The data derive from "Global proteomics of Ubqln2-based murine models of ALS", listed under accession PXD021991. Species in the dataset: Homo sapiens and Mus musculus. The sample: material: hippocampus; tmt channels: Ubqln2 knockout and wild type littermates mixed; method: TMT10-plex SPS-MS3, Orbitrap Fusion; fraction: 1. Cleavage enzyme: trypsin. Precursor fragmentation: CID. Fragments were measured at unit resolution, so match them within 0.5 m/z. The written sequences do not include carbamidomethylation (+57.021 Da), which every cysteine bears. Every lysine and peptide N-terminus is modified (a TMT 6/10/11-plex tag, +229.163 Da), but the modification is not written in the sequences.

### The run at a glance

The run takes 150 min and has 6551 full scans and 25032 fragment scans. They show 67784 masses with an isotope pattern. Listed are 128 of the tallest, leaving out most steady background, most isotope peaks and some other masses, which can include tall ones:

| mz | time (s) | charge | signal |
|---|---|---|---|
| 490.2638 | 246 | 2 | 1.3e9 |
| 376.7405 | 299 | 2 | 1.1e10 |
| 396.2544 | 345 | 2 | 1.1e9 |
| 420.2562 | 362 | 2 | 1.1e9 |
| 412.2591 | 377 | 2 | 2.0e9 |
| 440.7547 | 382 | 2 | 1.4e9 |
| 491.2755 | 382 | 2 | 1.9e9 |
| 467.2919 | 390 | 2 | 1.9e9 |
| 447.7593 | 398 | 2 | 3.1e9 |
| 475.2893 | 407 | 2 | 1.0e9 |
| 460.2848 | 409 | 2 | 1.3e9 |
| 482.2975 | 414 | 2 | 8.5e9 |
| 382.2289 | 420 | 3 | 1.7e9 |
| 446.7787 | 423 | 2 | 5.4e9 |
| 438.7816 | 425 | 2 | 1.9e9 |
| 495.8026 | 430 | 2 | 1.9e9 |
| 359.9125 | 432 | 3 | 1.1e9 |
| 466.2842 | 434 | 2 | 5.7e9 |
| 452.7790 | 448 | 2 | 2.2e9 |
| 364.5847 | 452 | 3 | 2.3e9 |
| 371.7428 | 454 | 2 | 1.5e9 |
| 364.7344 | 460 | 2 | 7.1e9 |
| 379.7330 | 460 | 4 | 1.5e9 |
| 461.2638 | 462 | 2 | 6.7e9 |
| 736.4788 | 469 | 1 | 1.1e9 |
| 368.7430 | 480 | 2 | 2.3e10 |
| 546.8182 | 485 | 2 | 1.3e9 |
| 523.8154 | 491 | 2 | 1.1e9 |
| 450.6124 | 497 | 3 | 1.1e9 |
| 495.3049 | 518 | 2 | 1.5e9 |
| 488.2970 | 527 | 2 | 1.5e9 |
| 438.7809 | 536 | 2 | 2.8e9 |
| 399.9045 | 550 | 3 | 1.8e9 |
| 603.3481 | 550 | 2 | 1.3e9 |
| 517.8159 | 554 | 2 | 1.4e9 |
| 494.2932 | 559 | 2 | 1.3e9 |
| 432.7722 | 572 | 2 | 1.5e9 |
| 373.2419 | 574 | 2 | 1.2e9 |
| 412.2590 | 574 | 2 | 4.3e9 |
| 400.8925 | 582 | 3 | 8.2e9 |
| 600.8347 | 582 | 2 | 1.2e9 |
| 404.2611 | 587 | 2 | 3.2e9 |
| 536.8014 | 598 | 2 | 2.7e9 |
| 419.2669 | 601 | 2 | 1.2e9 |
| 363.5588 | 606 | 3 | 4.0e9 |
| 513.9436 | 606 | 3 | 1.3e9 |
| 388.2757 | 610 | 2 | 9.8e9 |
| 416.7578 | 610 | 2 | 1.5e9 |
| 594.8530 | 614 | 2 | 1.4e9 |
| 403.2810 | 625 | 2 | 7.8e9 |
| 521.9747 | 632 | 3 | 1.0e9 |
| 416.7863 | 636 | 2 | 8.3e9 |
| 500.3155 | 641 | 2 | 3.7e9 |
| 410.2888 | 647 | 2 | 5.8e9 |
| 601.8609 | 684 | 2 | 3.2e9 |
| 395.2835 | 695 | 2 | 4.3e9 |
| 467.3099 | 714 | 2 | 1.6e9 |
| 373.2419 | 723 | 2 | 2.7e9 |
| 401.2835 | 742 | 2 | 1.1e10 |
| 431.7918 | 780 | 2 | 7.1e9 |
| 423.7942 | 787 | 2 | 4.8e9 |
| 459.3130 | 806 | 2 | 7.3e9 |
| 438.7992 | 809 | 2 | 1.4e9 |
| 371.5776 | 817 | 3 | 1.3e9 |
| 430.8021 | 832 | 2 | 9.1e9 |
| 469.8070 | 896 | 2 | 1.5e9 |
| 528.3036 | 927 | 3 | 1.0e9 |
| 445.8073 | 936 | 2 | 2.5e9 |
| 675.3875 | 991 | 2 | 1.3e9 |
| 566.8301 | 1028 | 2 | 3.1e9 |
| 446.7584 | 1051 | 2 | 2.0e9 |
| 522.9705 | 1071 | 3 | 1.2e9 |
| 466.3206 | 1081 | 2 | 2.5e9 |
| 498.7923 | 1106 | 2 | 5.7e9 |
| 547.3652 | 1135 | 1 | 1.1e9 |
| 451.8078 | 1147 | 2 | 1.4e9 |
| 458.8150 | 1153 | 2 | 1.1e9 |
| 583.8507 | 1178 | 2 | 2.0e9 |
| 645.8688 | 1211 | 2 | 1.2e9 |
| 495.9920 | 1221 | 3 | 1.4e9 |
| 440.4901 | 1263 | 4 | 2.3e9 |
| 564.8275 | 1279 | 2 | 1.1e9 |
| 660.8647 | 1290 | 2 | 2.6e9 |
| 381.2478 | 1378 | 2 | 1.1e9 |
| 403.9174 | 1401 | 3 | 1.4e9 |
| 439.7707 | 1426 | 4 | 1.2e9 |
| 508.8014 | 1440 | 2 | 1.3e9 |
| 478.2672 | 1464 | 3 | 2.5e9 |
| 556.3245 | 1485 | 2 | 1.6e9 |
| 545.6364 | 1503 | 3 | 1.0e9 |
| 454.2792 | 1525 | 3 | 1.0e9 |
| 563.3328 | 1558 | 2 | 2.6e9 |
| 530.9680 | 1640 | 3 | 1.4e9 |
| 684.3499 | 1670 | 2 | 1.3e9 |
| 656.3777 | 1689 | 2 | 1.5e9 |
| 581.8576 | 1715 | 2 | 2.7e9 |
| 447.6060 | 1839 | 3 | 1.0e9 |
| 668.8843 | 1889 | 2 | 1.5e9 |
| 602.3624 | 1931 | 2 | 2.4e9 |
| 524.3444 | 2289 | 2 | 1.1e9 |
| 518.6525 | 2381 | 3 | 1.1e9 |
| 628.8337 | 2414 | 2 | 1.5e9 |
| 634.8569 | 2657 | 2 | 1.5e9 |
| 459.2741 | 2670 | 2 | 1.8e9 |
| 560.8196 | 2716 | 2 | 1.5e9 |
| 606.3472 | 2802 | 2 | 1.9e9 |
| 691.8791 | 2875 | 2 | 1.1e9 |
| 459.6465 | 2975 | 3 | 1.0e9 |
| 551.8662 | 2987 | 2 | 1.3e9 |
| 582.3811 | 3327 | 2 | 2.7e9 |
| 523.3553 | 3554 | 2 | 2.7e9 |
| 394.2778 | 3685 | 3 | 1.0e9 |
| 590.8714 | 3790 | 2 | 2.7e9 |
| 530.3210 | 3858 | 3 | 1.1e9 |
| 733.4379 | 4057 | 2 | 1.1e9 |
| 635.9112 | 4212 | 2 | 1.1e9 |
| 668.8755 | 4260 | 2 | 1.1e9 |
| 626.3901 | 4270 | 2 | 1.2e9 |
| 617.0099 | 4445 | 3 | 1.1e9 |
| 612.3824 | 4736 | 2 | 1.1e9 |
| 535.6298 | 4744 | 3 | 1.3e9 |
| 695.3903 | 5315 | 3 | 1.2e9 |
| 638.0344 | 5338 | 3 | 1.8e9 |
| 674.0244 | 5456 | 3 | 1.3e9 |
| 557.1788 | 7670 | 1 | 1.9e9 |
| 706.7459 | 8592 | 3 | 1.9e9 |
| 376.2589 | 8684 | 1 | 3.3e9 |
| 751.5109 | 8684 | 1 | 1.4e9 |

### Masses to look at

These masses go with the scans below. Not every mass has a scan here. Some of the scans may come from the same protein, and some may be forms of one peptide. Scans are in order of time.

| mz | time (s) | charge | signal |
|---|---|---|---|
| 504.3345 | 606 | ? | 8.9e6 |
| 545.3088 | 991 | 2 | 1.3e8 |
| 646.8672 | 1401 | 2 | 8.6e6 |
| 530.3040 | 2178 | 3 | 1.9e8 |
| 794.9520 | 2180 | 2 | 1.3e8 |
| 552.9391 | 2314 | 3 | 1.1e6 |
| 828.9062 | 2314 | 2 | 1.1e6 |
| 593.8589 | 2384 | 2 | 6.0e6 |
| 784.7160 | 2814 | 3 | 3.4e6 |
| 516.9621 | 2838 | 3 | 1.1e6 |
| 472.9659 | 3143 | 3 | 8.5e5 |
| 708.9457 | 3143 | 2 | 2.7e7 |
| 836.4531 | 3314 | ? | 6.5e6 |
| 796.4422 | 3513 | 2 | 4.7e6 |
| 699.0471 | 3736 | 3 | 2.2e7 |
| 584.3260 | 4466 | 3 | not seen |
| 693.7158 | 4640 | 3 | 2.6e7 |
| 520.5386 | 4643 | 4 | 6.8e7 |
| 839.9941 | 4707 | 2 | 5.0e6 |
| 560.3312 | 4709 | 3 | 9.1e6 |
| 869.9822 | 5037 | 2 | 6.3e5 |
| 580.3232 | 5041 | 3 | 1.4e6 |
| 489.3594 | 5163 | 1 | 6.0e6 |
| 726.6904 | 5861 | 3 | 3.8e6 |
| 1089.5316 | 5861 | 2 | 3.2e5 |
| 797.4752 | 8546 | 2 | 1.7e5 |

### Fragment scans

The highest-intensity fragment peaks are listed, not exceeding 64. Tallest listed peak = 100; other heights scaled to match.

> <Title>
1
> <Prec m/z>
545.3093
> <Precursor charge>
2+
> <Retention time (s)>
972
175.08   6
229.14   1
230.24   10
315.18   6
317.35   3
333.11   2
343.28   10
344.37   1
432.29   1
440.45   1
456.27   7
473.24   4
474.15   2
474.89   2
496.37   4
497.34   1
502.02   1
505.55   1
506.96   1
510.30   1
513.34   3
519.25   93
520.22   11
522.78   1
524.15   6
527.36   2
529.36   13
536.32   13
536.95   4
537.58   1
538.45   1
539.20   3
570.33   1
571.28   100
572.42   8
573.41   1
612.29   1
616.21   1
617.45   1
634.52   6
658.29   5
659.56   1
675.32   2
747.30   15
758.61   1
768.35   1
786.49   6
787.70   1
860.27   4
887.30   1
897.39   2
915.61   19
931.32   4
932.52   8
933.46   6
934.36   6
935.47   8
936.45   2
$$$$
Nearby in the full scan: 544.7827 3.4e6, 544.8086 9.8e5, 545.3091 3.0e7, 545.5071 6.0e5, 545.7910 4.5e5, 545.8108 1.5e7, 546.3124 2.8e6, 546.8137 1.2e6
Ranked matches:
1. ILDSQER, high
Protein: Regulator of G-protein signaling 6 (Rgs6, Q9Z2H2) (or a close relative)
Assigned peaks:
  175.08 y1+
  315.18 a1+
  343.28 b1+
  456.27 b2+
  519.25 y4+
  520.22 y4+ M+1
  536.32 p-H2O++
  571.28 b3+
  572.42 b3+ M+1
  658.29 b4+
  747.30 y6+
  786.49 b5+
  915.61 b6+

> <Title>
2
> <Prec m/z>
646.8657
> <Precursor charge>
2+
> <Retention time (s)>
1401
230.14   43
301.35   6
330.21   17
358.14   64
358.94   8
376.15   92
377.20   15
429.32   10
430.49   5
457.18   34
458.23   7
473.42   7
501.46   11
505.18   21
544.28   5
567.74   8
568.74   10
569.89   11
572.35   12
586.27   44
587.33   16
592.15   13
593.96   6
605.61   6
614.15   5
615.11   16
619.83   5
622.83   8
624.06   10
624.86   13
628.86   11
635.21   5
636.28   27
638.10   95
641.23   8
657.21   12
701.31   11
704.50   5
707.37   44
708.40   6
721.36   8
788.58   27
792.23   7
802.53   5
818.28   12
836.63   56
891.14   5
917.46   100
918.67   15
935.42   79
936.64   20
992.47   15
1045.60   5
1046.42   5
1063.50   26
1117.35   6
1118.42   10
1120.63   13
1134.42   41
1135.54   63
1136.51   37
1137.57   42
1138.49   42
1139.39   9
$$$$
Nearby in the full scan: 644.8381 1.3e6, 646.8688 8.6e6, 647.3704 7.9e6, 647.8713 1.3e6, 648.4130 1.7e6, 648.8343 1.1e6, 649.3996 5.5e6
Ranked matches:
1. QVEAMEK, high
Protein: Phosphatidylinositol 4,5-bisphosphate 3-kinase catalytic subunit alpha isoform (Pik3ca, P42337)
Assigned peaks:
  330.21 a1+
  358.14 b1+
  358.94 b1+ M+1
  376.15 y1+
  377.20 y1+ M+1
  429.32 a2+
  457.18 b2+
  458.23 b2+ M+1
  505.18 y2+
  586.27 b3+
  587.33 b3+ M+1
  636.28 y3+
  638.10 p-H2O++
  657.21 b4+
  707.37 y4+
  708.40 y4+ M+1
  818.28 y5-H2O+
  917.46 b6+
  935.42 y6+

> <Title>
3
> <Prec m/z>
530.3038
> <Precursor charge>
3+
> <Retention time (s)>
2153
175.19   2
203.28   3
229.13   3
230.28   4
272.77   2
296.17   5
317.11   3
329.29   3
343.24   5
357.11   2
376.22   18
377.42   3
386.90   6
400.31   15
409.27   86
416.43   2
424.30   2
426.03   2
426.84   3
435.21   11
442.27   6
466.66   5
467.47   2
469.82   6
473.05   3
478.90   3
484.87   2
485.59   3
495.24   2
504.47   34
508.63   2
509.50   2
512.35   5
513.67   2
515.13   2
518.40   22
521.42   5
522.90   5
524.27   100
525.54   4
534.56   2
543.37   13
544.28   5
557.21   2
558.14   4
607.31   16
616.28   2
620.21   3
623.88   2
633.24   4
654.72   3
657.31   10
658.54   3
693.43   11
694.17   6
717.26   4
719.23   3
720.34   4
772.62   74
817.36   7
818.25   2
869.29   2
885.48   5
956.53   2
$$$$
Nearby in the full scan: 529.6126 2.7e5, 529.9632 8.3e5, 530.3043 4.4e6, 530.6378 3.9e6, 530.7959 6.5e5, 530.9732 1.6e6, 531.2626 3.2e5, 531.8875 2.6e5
Ranked matches:
1. SVQIDPSEQK, high
Protein: Ankyrin repeat and sterile alpha motif domain-containing protein 1B (Anks1b, Q8BIZ1)
Assigned peaks:
  376.22 y1+
  400.31 y5-H2O++
  409.27 y5++
  435.21 b6++
  466.66 y6++
  504.47 y2+
  524.27 p-H2O+++
  543.37 b8++
  607.31 b9++
  633.24 y3+
  657.31 b4+
  720.34 y4+
  772.62 b5+
  817.36 y5+
  818.25 y5+ M+1
  956.53 b7+

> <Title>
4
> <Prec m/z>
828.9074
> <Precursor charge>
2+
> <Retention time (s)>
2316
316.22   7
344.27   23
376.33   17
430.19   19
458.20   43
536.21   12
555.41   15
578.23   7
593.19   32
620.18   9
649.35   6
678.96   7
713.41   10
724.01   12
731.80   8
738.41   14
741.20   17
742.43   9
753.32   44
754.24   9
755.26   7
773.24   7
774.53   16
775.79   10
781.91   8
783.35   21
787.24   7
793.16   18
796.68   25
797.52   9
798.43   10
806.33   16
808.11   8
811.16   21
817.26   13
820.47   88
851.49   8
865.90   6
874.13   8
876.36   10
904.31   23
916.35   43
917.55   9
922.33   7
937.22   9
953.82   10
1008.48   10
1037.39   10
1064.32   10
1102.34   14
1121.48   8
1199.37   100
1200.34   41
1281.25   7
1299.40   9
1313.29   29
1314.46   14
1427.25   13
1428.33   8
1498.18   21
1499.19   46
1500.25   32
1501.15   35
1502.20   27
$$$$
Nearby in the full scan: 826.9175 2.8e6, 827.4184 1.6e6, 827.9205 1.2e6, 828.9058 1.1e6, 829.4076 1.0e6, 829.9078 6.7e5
Ranked matches:
1. NNPWYCGCK, high
Protein: Leucine-rich repeat transmembrane protein FLRT3 (Flrt3, Q8BGT1)
Assigned peaks:
  316.22 a1+
  344.27 b1+
  376.33 y1+
  430.19 a2+
  458.20 b2+
  536.21 y2+
  555.41 b3+
  593.19 y3+
  741.20 b4+
  753.32 y4+
  754.24 y4+ M+1
  876.36 a5+
  904.31 b5+
  916.35 y5+
  917.55 y5+ M+1
  1064.32 b6+
  1102.34 y6+
  1121.48 b7+
  1199.37 y7+
  1200.34 y7+ M+1
  1281.25 b8+
  1313.29 y8+
  1314.46 y8+ M+1

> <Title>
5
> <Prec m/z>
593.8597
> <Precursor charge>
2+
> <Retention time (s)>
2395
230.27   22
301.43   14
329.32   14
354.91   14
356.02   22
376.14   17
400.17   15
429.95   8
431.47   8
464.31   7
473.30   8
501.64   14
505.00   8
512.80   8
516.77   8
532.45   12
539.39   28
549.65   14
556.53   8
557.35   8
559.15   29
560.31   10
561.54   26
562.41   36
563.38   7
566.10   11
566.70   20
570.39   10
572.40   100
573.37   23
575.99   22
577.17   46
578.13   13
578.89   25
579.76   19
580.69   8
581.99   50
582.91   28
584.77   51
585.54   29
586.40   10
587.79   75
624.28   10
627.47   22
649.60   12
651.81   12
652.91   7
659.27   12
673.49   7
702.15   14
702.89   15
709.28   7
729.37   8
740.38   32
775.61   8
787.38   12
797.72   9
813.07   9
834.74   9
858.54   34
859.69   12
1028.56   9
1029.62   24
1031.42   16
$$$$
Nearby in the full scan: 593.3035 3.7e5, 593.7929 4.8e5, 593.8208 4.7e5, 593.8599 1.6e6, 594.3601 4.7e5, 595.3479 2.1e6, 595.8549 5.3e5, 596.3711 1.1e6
Ranked matches:
1. VAGGLLGSGAR, high
Protein: Leucine zipper putative tumor suppressor 2 (Lzts2, Q91YU6)
Assigned peaks:
  301.43 a1+
  329.32 b1+
  400.17 b2+
  429.95 y10++
  584.77 p-H2O++
  627.47 b5+
  673.49 y7+
  740.38 b6+
  787.38 y9+
  797.72 b7+
  858.54 y10+
  859.69 y10+ M+1

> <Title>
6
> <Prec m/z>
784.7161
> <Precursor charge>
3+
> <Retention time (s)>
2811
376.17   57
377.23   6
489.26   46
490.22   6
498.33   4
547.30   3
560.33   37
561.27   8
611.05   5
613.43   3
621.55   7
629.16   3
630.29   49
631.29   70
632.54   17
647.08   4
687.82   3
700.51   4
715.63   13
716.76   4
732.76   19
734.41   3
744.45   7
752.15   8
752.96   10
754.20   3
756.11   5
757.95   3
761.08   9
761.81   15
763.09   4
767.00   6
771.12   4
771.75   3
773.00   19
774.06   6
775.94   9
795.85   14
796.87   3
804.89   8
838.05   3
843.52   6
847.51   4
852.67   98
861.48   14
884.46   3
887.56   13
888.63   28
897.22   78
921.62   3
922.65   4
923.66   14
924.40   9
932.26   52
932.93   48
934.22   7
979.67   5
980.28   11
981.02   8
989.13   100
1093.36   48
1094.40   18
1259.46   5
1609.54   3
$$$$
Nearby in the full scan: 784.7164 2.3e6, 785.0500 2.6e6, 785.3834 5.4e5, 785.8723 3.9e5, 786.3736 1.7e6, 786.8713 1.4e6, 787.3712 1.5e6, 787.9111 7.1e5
Ranked matches:
1. DSSQCNGNPNCGSIAALK selected as M+1, fairly high
Assigned peaks:
  376.17 y1+
  377.23 y1+ M+1
  489.26 y2+
  490.22 y2+ M+1
  560.33 y3+
  561.27 y3+ M+1
  613.43 y4-H2O+
  629.16 b4-H2O+
  630.29 y10++
  631.29 y4+
  687.82 y11++
  715.63 y12++
  732.76 b11++
  744.45 y5+
  752.15 b12-H2O++ or b12-NH3++
  761.08 b12++
  773.00 y13++
  852.67 y14++
  887.56 b15-H2O++
  888.63 y7+
  932.26 b16++

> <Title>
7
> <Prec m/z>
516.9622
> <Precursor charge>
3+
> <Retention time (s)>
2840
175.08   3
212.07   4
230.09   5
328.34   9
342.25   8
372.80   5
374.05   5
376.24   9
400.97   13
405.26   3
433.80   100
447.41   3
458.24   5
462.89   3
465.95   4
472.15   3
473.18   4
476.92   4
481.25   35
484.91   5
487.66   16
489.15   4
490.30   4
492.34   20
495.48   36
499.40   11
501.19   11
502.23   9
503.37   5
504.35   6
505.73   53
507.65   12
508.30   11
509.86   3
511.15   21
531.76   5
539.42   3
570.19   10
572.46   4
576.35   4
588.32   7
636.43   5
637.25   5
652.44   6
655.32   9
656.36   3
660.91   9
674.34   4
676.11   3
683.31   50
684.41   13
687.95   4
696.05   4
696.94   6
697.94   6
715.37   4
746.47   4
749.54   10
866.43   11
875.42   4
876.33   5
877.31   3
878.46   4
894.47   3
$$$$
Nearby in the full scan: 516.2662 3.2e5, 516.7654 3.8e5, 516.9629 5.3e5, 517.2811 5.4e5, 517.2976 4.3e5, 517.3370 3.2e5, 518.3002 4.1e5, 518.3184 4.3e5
Ranked matches:
1. NPEIPNPAIAQR, high
Protein: SWI/SNF-related matrix-associated actin-dependent regulator of chromatin subfamily A member 1 (Smarca1, Q6PGB8)
Assigned peaks:
  175.08 y1+
  328.34 y6++
  342.25 b4++
  433.80 y8++
  490.30 y9++
  511.15 p-H2O+++
  531.76 b8++
  570.19 b3+
  588.32 b9++
  655.32 y6+
  656.36 y6+ M+1
  683.31 b4+
  684.41 b4+ M+1
  687.95 b11++
  866.43 y8+
  894.47 b6+

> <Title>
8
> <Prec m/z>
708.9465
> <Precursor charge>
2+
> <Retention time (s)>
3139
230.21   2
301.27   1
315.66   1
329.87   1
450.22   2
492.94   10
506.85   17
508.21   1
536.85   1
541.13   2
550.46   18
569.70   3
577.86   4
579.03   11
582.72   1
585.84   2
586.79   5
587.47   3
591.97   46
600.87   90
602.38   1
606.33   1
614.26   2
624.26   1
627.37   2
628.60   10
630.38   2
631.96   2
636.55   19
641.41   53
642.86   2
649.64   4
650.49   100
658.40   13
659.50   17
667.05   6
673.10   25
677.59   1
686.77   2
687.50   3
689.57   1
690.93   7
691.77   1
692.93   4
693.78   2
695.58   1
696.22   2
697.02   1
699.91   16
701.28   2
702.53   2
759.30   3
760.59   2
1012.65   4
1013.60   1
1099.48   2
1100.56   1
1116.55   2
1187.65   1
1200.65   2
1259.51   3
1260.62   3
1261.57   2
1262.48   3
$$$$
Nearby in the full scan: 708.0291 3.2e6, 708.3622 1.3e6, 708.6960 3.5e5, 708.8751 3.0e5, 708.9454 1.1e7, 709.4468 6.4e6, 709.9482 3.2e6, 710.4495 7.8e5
Ranked matches:
1. AKPSGISTVV, high
Protein: IQ motif and Sec7 domain 1 (Iqsec1, E9PUA3)
Assigned peaks:
  450.22 b5++
  506.85 b6++
  591.97 b8-H2O++
  600.87 b8++
  641.41 b2-NH3+
  650.49 b9++
  658.40 b2+
  699.91 p-H2O++
  759.30 y8+
  1012.65 b6+
  1013.60 b6+ M+1
  1116.55 y9+
  1200.65 b8+

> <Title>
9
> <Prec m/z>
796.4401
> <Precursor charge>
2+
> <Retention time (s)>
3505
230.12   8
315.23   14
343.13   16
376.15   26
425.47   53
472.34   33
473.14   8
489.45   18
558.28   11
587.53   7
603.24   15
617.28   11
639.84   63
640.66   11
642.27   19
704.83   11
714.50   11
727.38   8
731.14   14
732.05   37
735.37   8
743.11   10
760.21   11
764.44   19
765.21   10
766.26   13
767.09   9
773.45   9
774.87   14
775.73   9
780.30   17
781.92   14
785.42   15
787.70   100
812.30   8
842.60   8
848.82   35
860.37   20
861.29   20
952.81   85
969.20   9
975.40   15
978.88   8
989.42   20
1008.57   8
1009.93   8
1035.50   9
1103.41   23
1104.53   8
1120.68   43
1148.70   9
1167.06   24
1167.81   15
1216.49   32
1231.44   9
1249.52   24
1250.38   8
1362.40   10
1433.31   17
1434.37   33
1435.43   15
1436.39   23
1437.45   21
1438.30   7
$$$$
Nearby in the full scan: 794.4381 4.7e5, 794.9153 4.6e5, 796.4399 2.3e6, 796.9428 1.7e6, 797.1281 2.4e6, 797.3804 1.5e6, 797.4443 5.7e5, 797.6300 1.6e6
Ranked matches:
1. LEMEENQLK, high
Protein: Janus kinase and microtubule-interacting protein 1 (Jakmip1, Q8BVL9)
Assigned peaks:
  315.23 a1+
  343.13 b1+
  376.15 y1+
  472.34 b2+
  603.24 b3+
  617.28 y3+
  787.70 p-H2O++
  860.37 y5+
  861.29 b5+
  975.40 b6+
  989.42 y6+
  1103.41 b7+
  1104.53 b7+ M+1
  1120.68 y7+
  1216.49 b8+
  1249.52 y8+
  1250.38 y8+ M+1

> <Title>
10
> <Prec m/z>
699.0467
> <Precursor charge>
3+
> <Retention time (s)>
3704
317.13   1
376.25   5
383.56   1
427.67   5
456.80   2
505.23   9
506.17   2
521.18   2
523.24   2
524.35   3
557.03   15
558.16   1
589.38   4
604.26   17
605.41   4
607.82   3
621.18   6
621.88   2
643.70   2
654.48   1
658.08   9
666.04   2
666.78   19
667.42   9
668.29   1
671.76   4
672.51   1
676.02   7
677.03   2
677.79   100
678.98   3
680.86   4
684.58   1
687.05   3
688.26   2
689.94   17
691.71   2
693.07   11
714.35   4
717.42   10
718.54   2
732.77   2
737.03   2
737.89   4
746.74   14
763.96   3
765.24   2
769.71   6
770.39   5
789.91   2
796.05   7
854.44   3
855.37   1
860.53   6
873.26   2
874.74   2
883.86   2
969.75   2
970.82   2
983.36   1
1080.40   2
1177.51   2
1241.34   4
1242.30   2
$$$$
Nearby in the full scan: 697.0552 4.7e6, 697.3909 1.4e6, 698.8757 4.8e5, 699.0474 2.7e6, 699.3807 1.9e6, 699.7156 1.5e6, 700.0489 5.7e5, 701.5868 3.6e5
Ranked matches:
1. VLDHAM[Oxidation]EAEHLVEK, high
Protein: Spectrin beta chain (Sptbn2, Q68FG2)
Assigned peaks:
  376.25 y1+
  427.67 y5++
  505.23 y2+
  506.17 y2+ M+1
  521.18 b7++
  557.03 b8++
  604.26 y3+
  605.41 y3+ M+1
  621.18 b9++
  666.04 y9++
  680.86 b10-H2O++
  689.94 b10++
  717.42 y4+
  718.54 y4+ M+1
  746.74 b11++
  796.05 b12++
  854.44 y5+
  855.37 y5+ M+1
  860.53 b13++

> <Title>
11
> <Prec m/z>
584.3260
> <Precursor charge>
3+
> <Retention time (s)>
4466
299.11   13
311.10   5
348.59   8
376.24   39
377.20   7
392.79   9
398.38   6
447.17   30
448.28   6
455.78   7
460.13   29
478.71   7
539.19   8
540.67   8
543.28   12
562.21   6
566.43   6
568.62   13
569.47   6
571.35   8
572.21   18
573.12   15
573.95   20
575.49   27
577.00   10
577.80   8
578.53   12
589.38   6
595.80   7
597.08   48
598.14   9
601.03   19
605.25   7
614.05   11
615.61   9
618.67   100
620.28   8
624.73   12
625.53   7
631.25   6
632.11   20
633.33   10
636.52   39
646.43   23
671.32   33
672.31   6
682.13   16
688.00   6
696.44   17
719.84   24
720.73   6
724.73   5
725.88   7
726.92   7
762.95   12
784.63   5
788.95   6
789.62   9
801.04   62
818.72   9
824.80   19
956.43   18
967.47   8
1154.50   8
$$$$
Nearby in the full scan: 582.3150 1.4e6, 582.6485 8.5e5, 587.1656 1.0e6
Ranked matches:
1. DVVQLGDVVHGVER, high
Protein: NAD-dependent protein deacetylase sirtuin-3 (Sirt3, Q8R104)
Assigned peaks:
  299.11 y5++
  348.59 y6++
  392.79 b5++
  398.38 y7++
  447.17 y8-H2O++ or y8-NH3++
  455.78 y8++
  460.13 y4+
  478.71 b7++
  540.67 y10++
  543.28 b3+
  578.53 p-H2O+++
  595.80 y11-H2O++
  597.08 y5+
  598.14 y5+ M+1
  605.25 y11++
  646.43 b10++
  671.32 b4+
  672.31 b4+ M+1
  696.44 y6+
  788.95 b13++
  956.43 b7+
  967.47 y9+
  1154.50 b9+

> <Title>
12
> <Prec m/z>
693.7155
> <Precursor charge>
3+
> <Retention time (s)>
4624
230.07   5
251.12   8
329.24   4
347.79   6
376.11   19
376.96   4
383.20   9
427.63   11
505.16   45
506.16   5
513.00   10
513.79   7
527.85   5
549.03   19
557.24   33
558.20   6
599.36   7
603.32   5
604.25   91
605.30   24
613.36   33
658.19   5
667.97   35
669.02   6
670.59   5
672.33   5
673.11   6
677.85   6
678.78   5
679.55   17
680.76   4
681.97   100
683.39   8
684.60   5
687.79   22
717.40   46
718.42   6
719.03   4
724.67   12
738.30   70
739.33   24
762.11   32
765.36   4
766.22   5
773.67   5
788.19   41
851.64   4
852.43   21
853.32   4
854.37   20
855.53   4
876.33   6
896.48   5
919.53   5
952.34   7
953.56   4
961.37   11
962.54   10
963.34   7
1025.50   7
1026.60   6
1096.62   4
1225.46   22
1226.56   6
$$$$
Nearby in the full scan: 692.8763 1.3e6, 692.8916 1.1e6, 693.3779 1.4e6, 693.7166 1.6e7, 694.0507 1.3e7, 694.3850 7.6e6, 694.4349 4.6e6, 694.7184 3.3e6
Compared with scan 10, this peptide measures about 15.99 Da lighter. Recurring here: scan 10's y1+, y2+, y3+, y4+, y5+ and y5++. Moved by the same mass, divided by the ion's charge: scan 10's b7++ to 513.00, b8++ to 549.03, b9++ to 613.36, b10++ to 681.97, b11++ to 738.30.
Ranked matches:
1. VLDHAMEAEHLVEK, high
Protein: Spectrin beta chain (Sptbn2, Q68FG2)
Assigned peaks:
  329.24 b1+
  376.11 y1+
  376.96 y1+ M+1
  383.20 b5++
  427.63 y5++
  505.16 y2+
  506.16 y2+ M+1
  513.00 b7++
  527.85 y7++
  549.03 b8++
  557.24 b3+
  558.20 b3+ M+1
  604.25 y3+
  605.30 y3+ M+1
  613.36 b9++
  681.97 b10++
  687.79 p-H2O+++
  717.40 y4+
  718.42 y4+ M+1
  738.30 b11++
  762.11 y11++
  765.36 b5+
  788.19 b12++
  852.43 b13++
  854.37 y5+
  855.53 y5+ M+1
  896.48 b6+
  1025.50 b7+
  1225.46 b9+
  1226.56 b9+ M+1

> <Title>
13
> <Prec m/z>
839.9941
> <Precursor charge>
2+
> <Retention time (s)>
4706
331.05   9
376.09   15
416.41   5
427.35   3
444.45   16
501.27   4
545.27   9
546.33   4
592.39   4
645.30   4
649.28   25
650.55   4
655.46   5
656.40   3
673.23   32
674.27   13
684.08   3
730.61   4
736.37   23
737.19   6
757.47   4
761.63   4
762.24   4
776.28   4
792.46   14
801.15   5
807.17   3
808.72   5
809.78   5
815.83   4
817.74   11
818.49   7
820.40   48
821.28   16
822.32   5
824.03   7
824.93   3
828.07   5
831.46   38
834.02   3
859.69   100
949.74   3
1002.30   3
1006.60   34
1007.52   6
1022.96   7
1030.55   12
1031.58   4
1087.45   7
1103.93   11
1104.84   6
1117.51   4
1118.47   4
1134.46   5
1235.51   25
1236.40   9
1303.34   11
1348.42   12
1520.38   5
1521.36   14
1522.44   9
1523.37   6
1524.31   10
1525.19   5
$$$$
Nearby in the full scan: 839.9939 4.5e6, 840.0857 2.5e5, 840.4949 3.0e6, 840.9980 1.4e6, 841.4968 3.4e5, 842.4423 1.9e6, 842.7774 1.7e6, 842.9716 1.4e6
Ranked matches:
1. TITQFPIGSEK, high
Protein: Thrombospondin type-1 domain-containing protein 7A (Thsd7a, Q69ZU6)
Assigned peaks:
  331.05 b1+
  376.09 y1+
  416.41 a2+
  444.45 b2+
  545.27 b3+
  546.33 b3+ M+1
  592.39 y3+
  645.30 a4+
  649.28 y4+
  655.46 b4-H2O+
  673.23 b4+
  674.27 b4+ M+1
  762.24 y5+
  792.46 a5+
  820.40 b5+
  821.28 b5+ M+1
  859.69 y6+
  1006.60 y7+
  1007.52 y7+ M+1
  1030.55 b7+
  1031.58 b7+ M+1
  1087.45 b8+
  1117.51 y8-NH3+
  1134.46 y8+
  1235.51 y9+
  1236.40 y9+ M+1
  1348.42 y10+

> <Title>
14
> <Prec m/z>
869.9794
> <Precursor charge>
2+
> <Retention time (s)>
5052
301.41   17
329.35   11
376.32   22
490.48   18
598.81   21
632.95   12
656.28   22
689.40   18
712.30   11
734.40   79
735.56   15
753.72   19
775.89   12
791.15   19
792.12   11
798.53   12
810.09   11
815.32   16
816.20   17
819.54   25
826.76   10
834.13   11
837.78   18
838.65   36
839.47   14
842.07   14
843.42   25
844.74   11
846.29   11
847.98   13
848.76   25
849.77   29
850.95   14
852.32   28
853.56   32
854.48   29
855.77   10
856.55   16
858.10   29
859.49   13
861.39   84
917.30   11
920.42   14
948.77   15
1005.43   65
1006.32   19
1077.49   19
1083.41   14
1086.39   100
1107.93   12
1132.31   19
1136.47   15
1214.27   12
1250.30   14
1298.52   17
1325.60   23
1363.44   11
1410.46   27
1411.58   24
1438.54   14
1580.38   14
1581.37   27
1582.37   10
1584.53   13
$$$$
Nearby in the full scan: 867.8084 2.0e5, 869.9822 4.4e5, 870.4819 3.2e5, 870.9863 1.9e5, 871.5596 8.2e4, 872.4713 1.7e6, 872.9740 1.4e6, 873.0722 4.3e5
Ranked matches:
1. AINQYADMLNK, high
Protein: Dedicator of cytokinesis protein 1 (Dock1, Q8BUR4)
Assigned peaks:
  301.41 b1+
  376.32 y1+
  490.48 y2+
  656.28 b4+
  734.40 y4+
  735.56 y4+ M+1
  819.54 b5+
  861.39 p-H2O++
  920.42 y6+
  1005.43 b7+
  1006.32 b7+ M+1
  1083.41 y7+
  1136.47 b8+
  1325.60 y9+
  1438.54 y10+

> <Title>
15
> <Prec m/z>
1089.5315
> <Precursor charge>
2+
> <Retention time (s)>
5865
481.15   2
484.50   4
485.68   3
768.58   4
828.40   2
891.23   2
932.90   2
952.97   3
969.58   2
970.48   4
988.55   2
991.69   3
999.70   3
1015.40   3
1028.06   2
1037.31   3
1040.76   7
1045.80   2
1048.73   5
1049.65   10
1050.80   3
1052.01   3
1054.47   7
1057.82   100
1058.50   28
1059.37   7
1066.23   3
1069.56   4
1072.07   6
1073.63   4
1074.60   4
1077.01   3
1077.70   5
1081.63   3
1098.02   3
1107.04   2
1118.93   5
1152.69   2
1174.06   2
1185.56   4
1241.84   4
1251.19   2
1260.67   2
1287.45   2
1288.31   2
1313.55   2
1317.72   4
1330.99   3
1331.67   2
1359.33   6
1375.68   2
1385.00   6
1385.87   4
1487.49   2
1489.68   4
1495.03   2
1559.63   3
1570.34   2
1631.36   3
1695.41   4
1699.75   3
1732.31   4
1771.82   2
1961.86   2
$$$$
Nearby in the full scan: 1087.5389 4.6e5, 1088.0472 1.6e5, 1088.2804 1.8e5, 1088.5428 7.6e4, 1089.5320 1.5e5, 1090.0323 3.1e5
Ranked matches:
1. DAGM[Oxidation]AEAWLCSQEPLVR, fairly high
Protein: Spectrin beta chain (Sptbn2, Q68FG2)
Assigned peaks:
  484.50 y4+
  828.40 y7+
  891.23 b7+
  970.48 y8-H2O+
  988.55 y8+
  1049.65 a8+

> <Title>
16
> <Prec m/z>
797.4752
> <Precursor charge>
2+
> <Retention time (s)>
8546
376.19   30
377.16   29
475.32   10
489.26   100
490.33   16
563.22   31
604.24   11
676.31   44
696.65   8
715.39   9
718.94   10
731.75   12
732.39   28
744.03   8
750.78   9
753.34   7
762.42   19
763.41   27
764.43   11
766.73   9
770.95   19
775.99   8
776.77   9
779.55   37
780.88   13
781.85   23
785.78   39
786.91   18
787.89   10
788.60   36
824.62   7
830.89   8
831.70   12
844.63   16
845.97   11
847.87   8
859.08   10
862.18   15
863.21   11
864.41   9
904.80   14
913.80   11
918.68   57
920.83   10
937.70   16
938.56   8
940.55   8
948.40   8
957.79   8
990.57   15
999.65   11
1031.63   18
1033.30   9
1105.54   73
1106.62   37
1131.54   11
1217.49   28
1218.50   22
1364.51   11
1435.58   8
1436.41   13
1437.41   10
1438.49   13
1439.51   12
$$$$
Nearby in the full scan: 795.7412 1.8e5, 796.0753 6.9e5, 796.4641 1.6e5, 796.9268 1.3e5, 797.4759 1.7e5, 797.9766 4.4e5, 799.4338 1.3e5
Ranked matches:
1. FWLSVQDLK, high
Protein: Regulator of G-protein signaling 6 (Rgs6, Q9Z2H2)
Assigned peaks:
  376.19 y1+
  377.16 b1+
  489.26 y2+
  490.33 y2+ M+1
  563.22 b2+
  604.24 y3+
  676.31 b3+
  732.39 y4+
  763.41 b4+
  764.43 b4+ M+1
  788.60 p-H2O++
  918.68 y6+
  990.57 b6+
  1031.63 y7+
  1105.54 b7+
  1106.62 b7+ M+1
  1217.49 y8+

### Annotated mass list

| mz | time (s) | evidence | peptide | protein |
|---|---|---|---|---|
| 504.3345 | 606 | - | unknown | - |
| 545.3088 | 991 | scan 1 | ILDSQER | Rgs6 (or a close relative) |
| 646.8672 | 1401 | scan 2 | QVEAMEK | Pik3ca |
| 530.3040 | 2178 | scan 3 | SVQIDPSEQK | Anks1b |
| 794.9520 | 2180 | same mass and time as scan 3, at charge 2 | SVQIDPSEQK | Anks1b |
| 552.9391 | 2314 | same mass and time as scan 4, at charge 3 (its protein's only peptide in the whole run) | NNPWYCGCK | Flrt3 (rests on one peptide) |
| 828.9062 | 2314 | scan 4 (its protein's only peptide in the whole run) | NNPWYCGCK | Flrt3 (rests on one peptide) |
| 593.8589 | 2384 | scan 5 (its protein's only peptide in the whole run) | VAGGLLGSGAR | Lzts2 (rests on one peptide) |
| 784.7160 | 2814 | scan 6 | DSSQCNGNPNCGSIAALK selected as M+1 | - |
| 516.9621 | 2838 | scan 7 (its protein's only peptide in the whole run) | NPEIPNPAIAQR | Smarca1 (rests on one peptide) |
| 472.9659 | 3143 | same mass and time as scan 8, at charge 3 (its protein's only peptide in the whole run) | AKPSGISTVV | Iqsec1 (rests on one peptide) |
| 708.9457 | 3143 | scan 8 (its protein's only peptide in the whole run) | AKPSGISTVV | Iqsec1 (rests on one peptide) |
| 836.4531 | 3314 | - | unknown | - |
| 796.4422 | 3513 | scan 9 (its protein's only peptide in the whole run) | LEMEENQLK | Jakmip1 (rests on one peptide) |
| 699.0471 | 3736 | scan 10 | VLDHAM[Oxidation]EAEHLVEK | Sptbn2 |
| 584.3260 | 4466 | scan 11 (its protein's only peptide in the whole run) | DVVQLGDVVHGVER | Sirt3 (rests on one peptide) |
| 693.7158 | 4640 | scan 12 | VLDHAMEAEHLVEK | Sptbn2 |
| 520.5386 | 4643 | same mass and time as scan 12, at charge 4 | VLDHAMEAEHLVEK | Sptbn2 |
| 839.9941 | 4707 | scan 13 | TITQFPIGSEK | Thsd7a |
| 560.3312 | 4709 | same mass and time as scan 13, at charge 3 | TITQFPIGSEK | Thsd7a |
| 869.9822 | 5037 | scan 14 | AINQYADMLNK | Dock1 |
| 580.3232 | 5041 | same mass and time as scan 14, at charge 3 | AINQYADMLNK | Dock1 |
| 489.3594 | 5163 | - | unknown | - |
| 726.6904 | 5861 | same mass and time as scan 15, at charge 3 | DAGM[Oxidation]AEAWLCSQEPLVR | Sptbn2 |
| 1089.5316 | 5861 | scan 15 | DAGM[Oxidation]AEAWLCSQEPLVR | Sptbn2 |
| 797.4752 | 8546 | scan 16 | FWLSVQDLK | Rgs6 |

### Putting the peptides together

- Scans 1 and 16: 2 peptides of Regulator of G-protein signaling 6 (Rgs6, Q9Z2H2). These scans cover residues 191-197 and 365-373 of its 472 residues. 1 of the peptides could also come from a close relative.
- Scans 10, 12 and 15: 2 peptides of Spectrin beta chain (Sptbn2, Q68FG2). These scans cover residues 296-309 and 2021-2037 of its 2388 residues.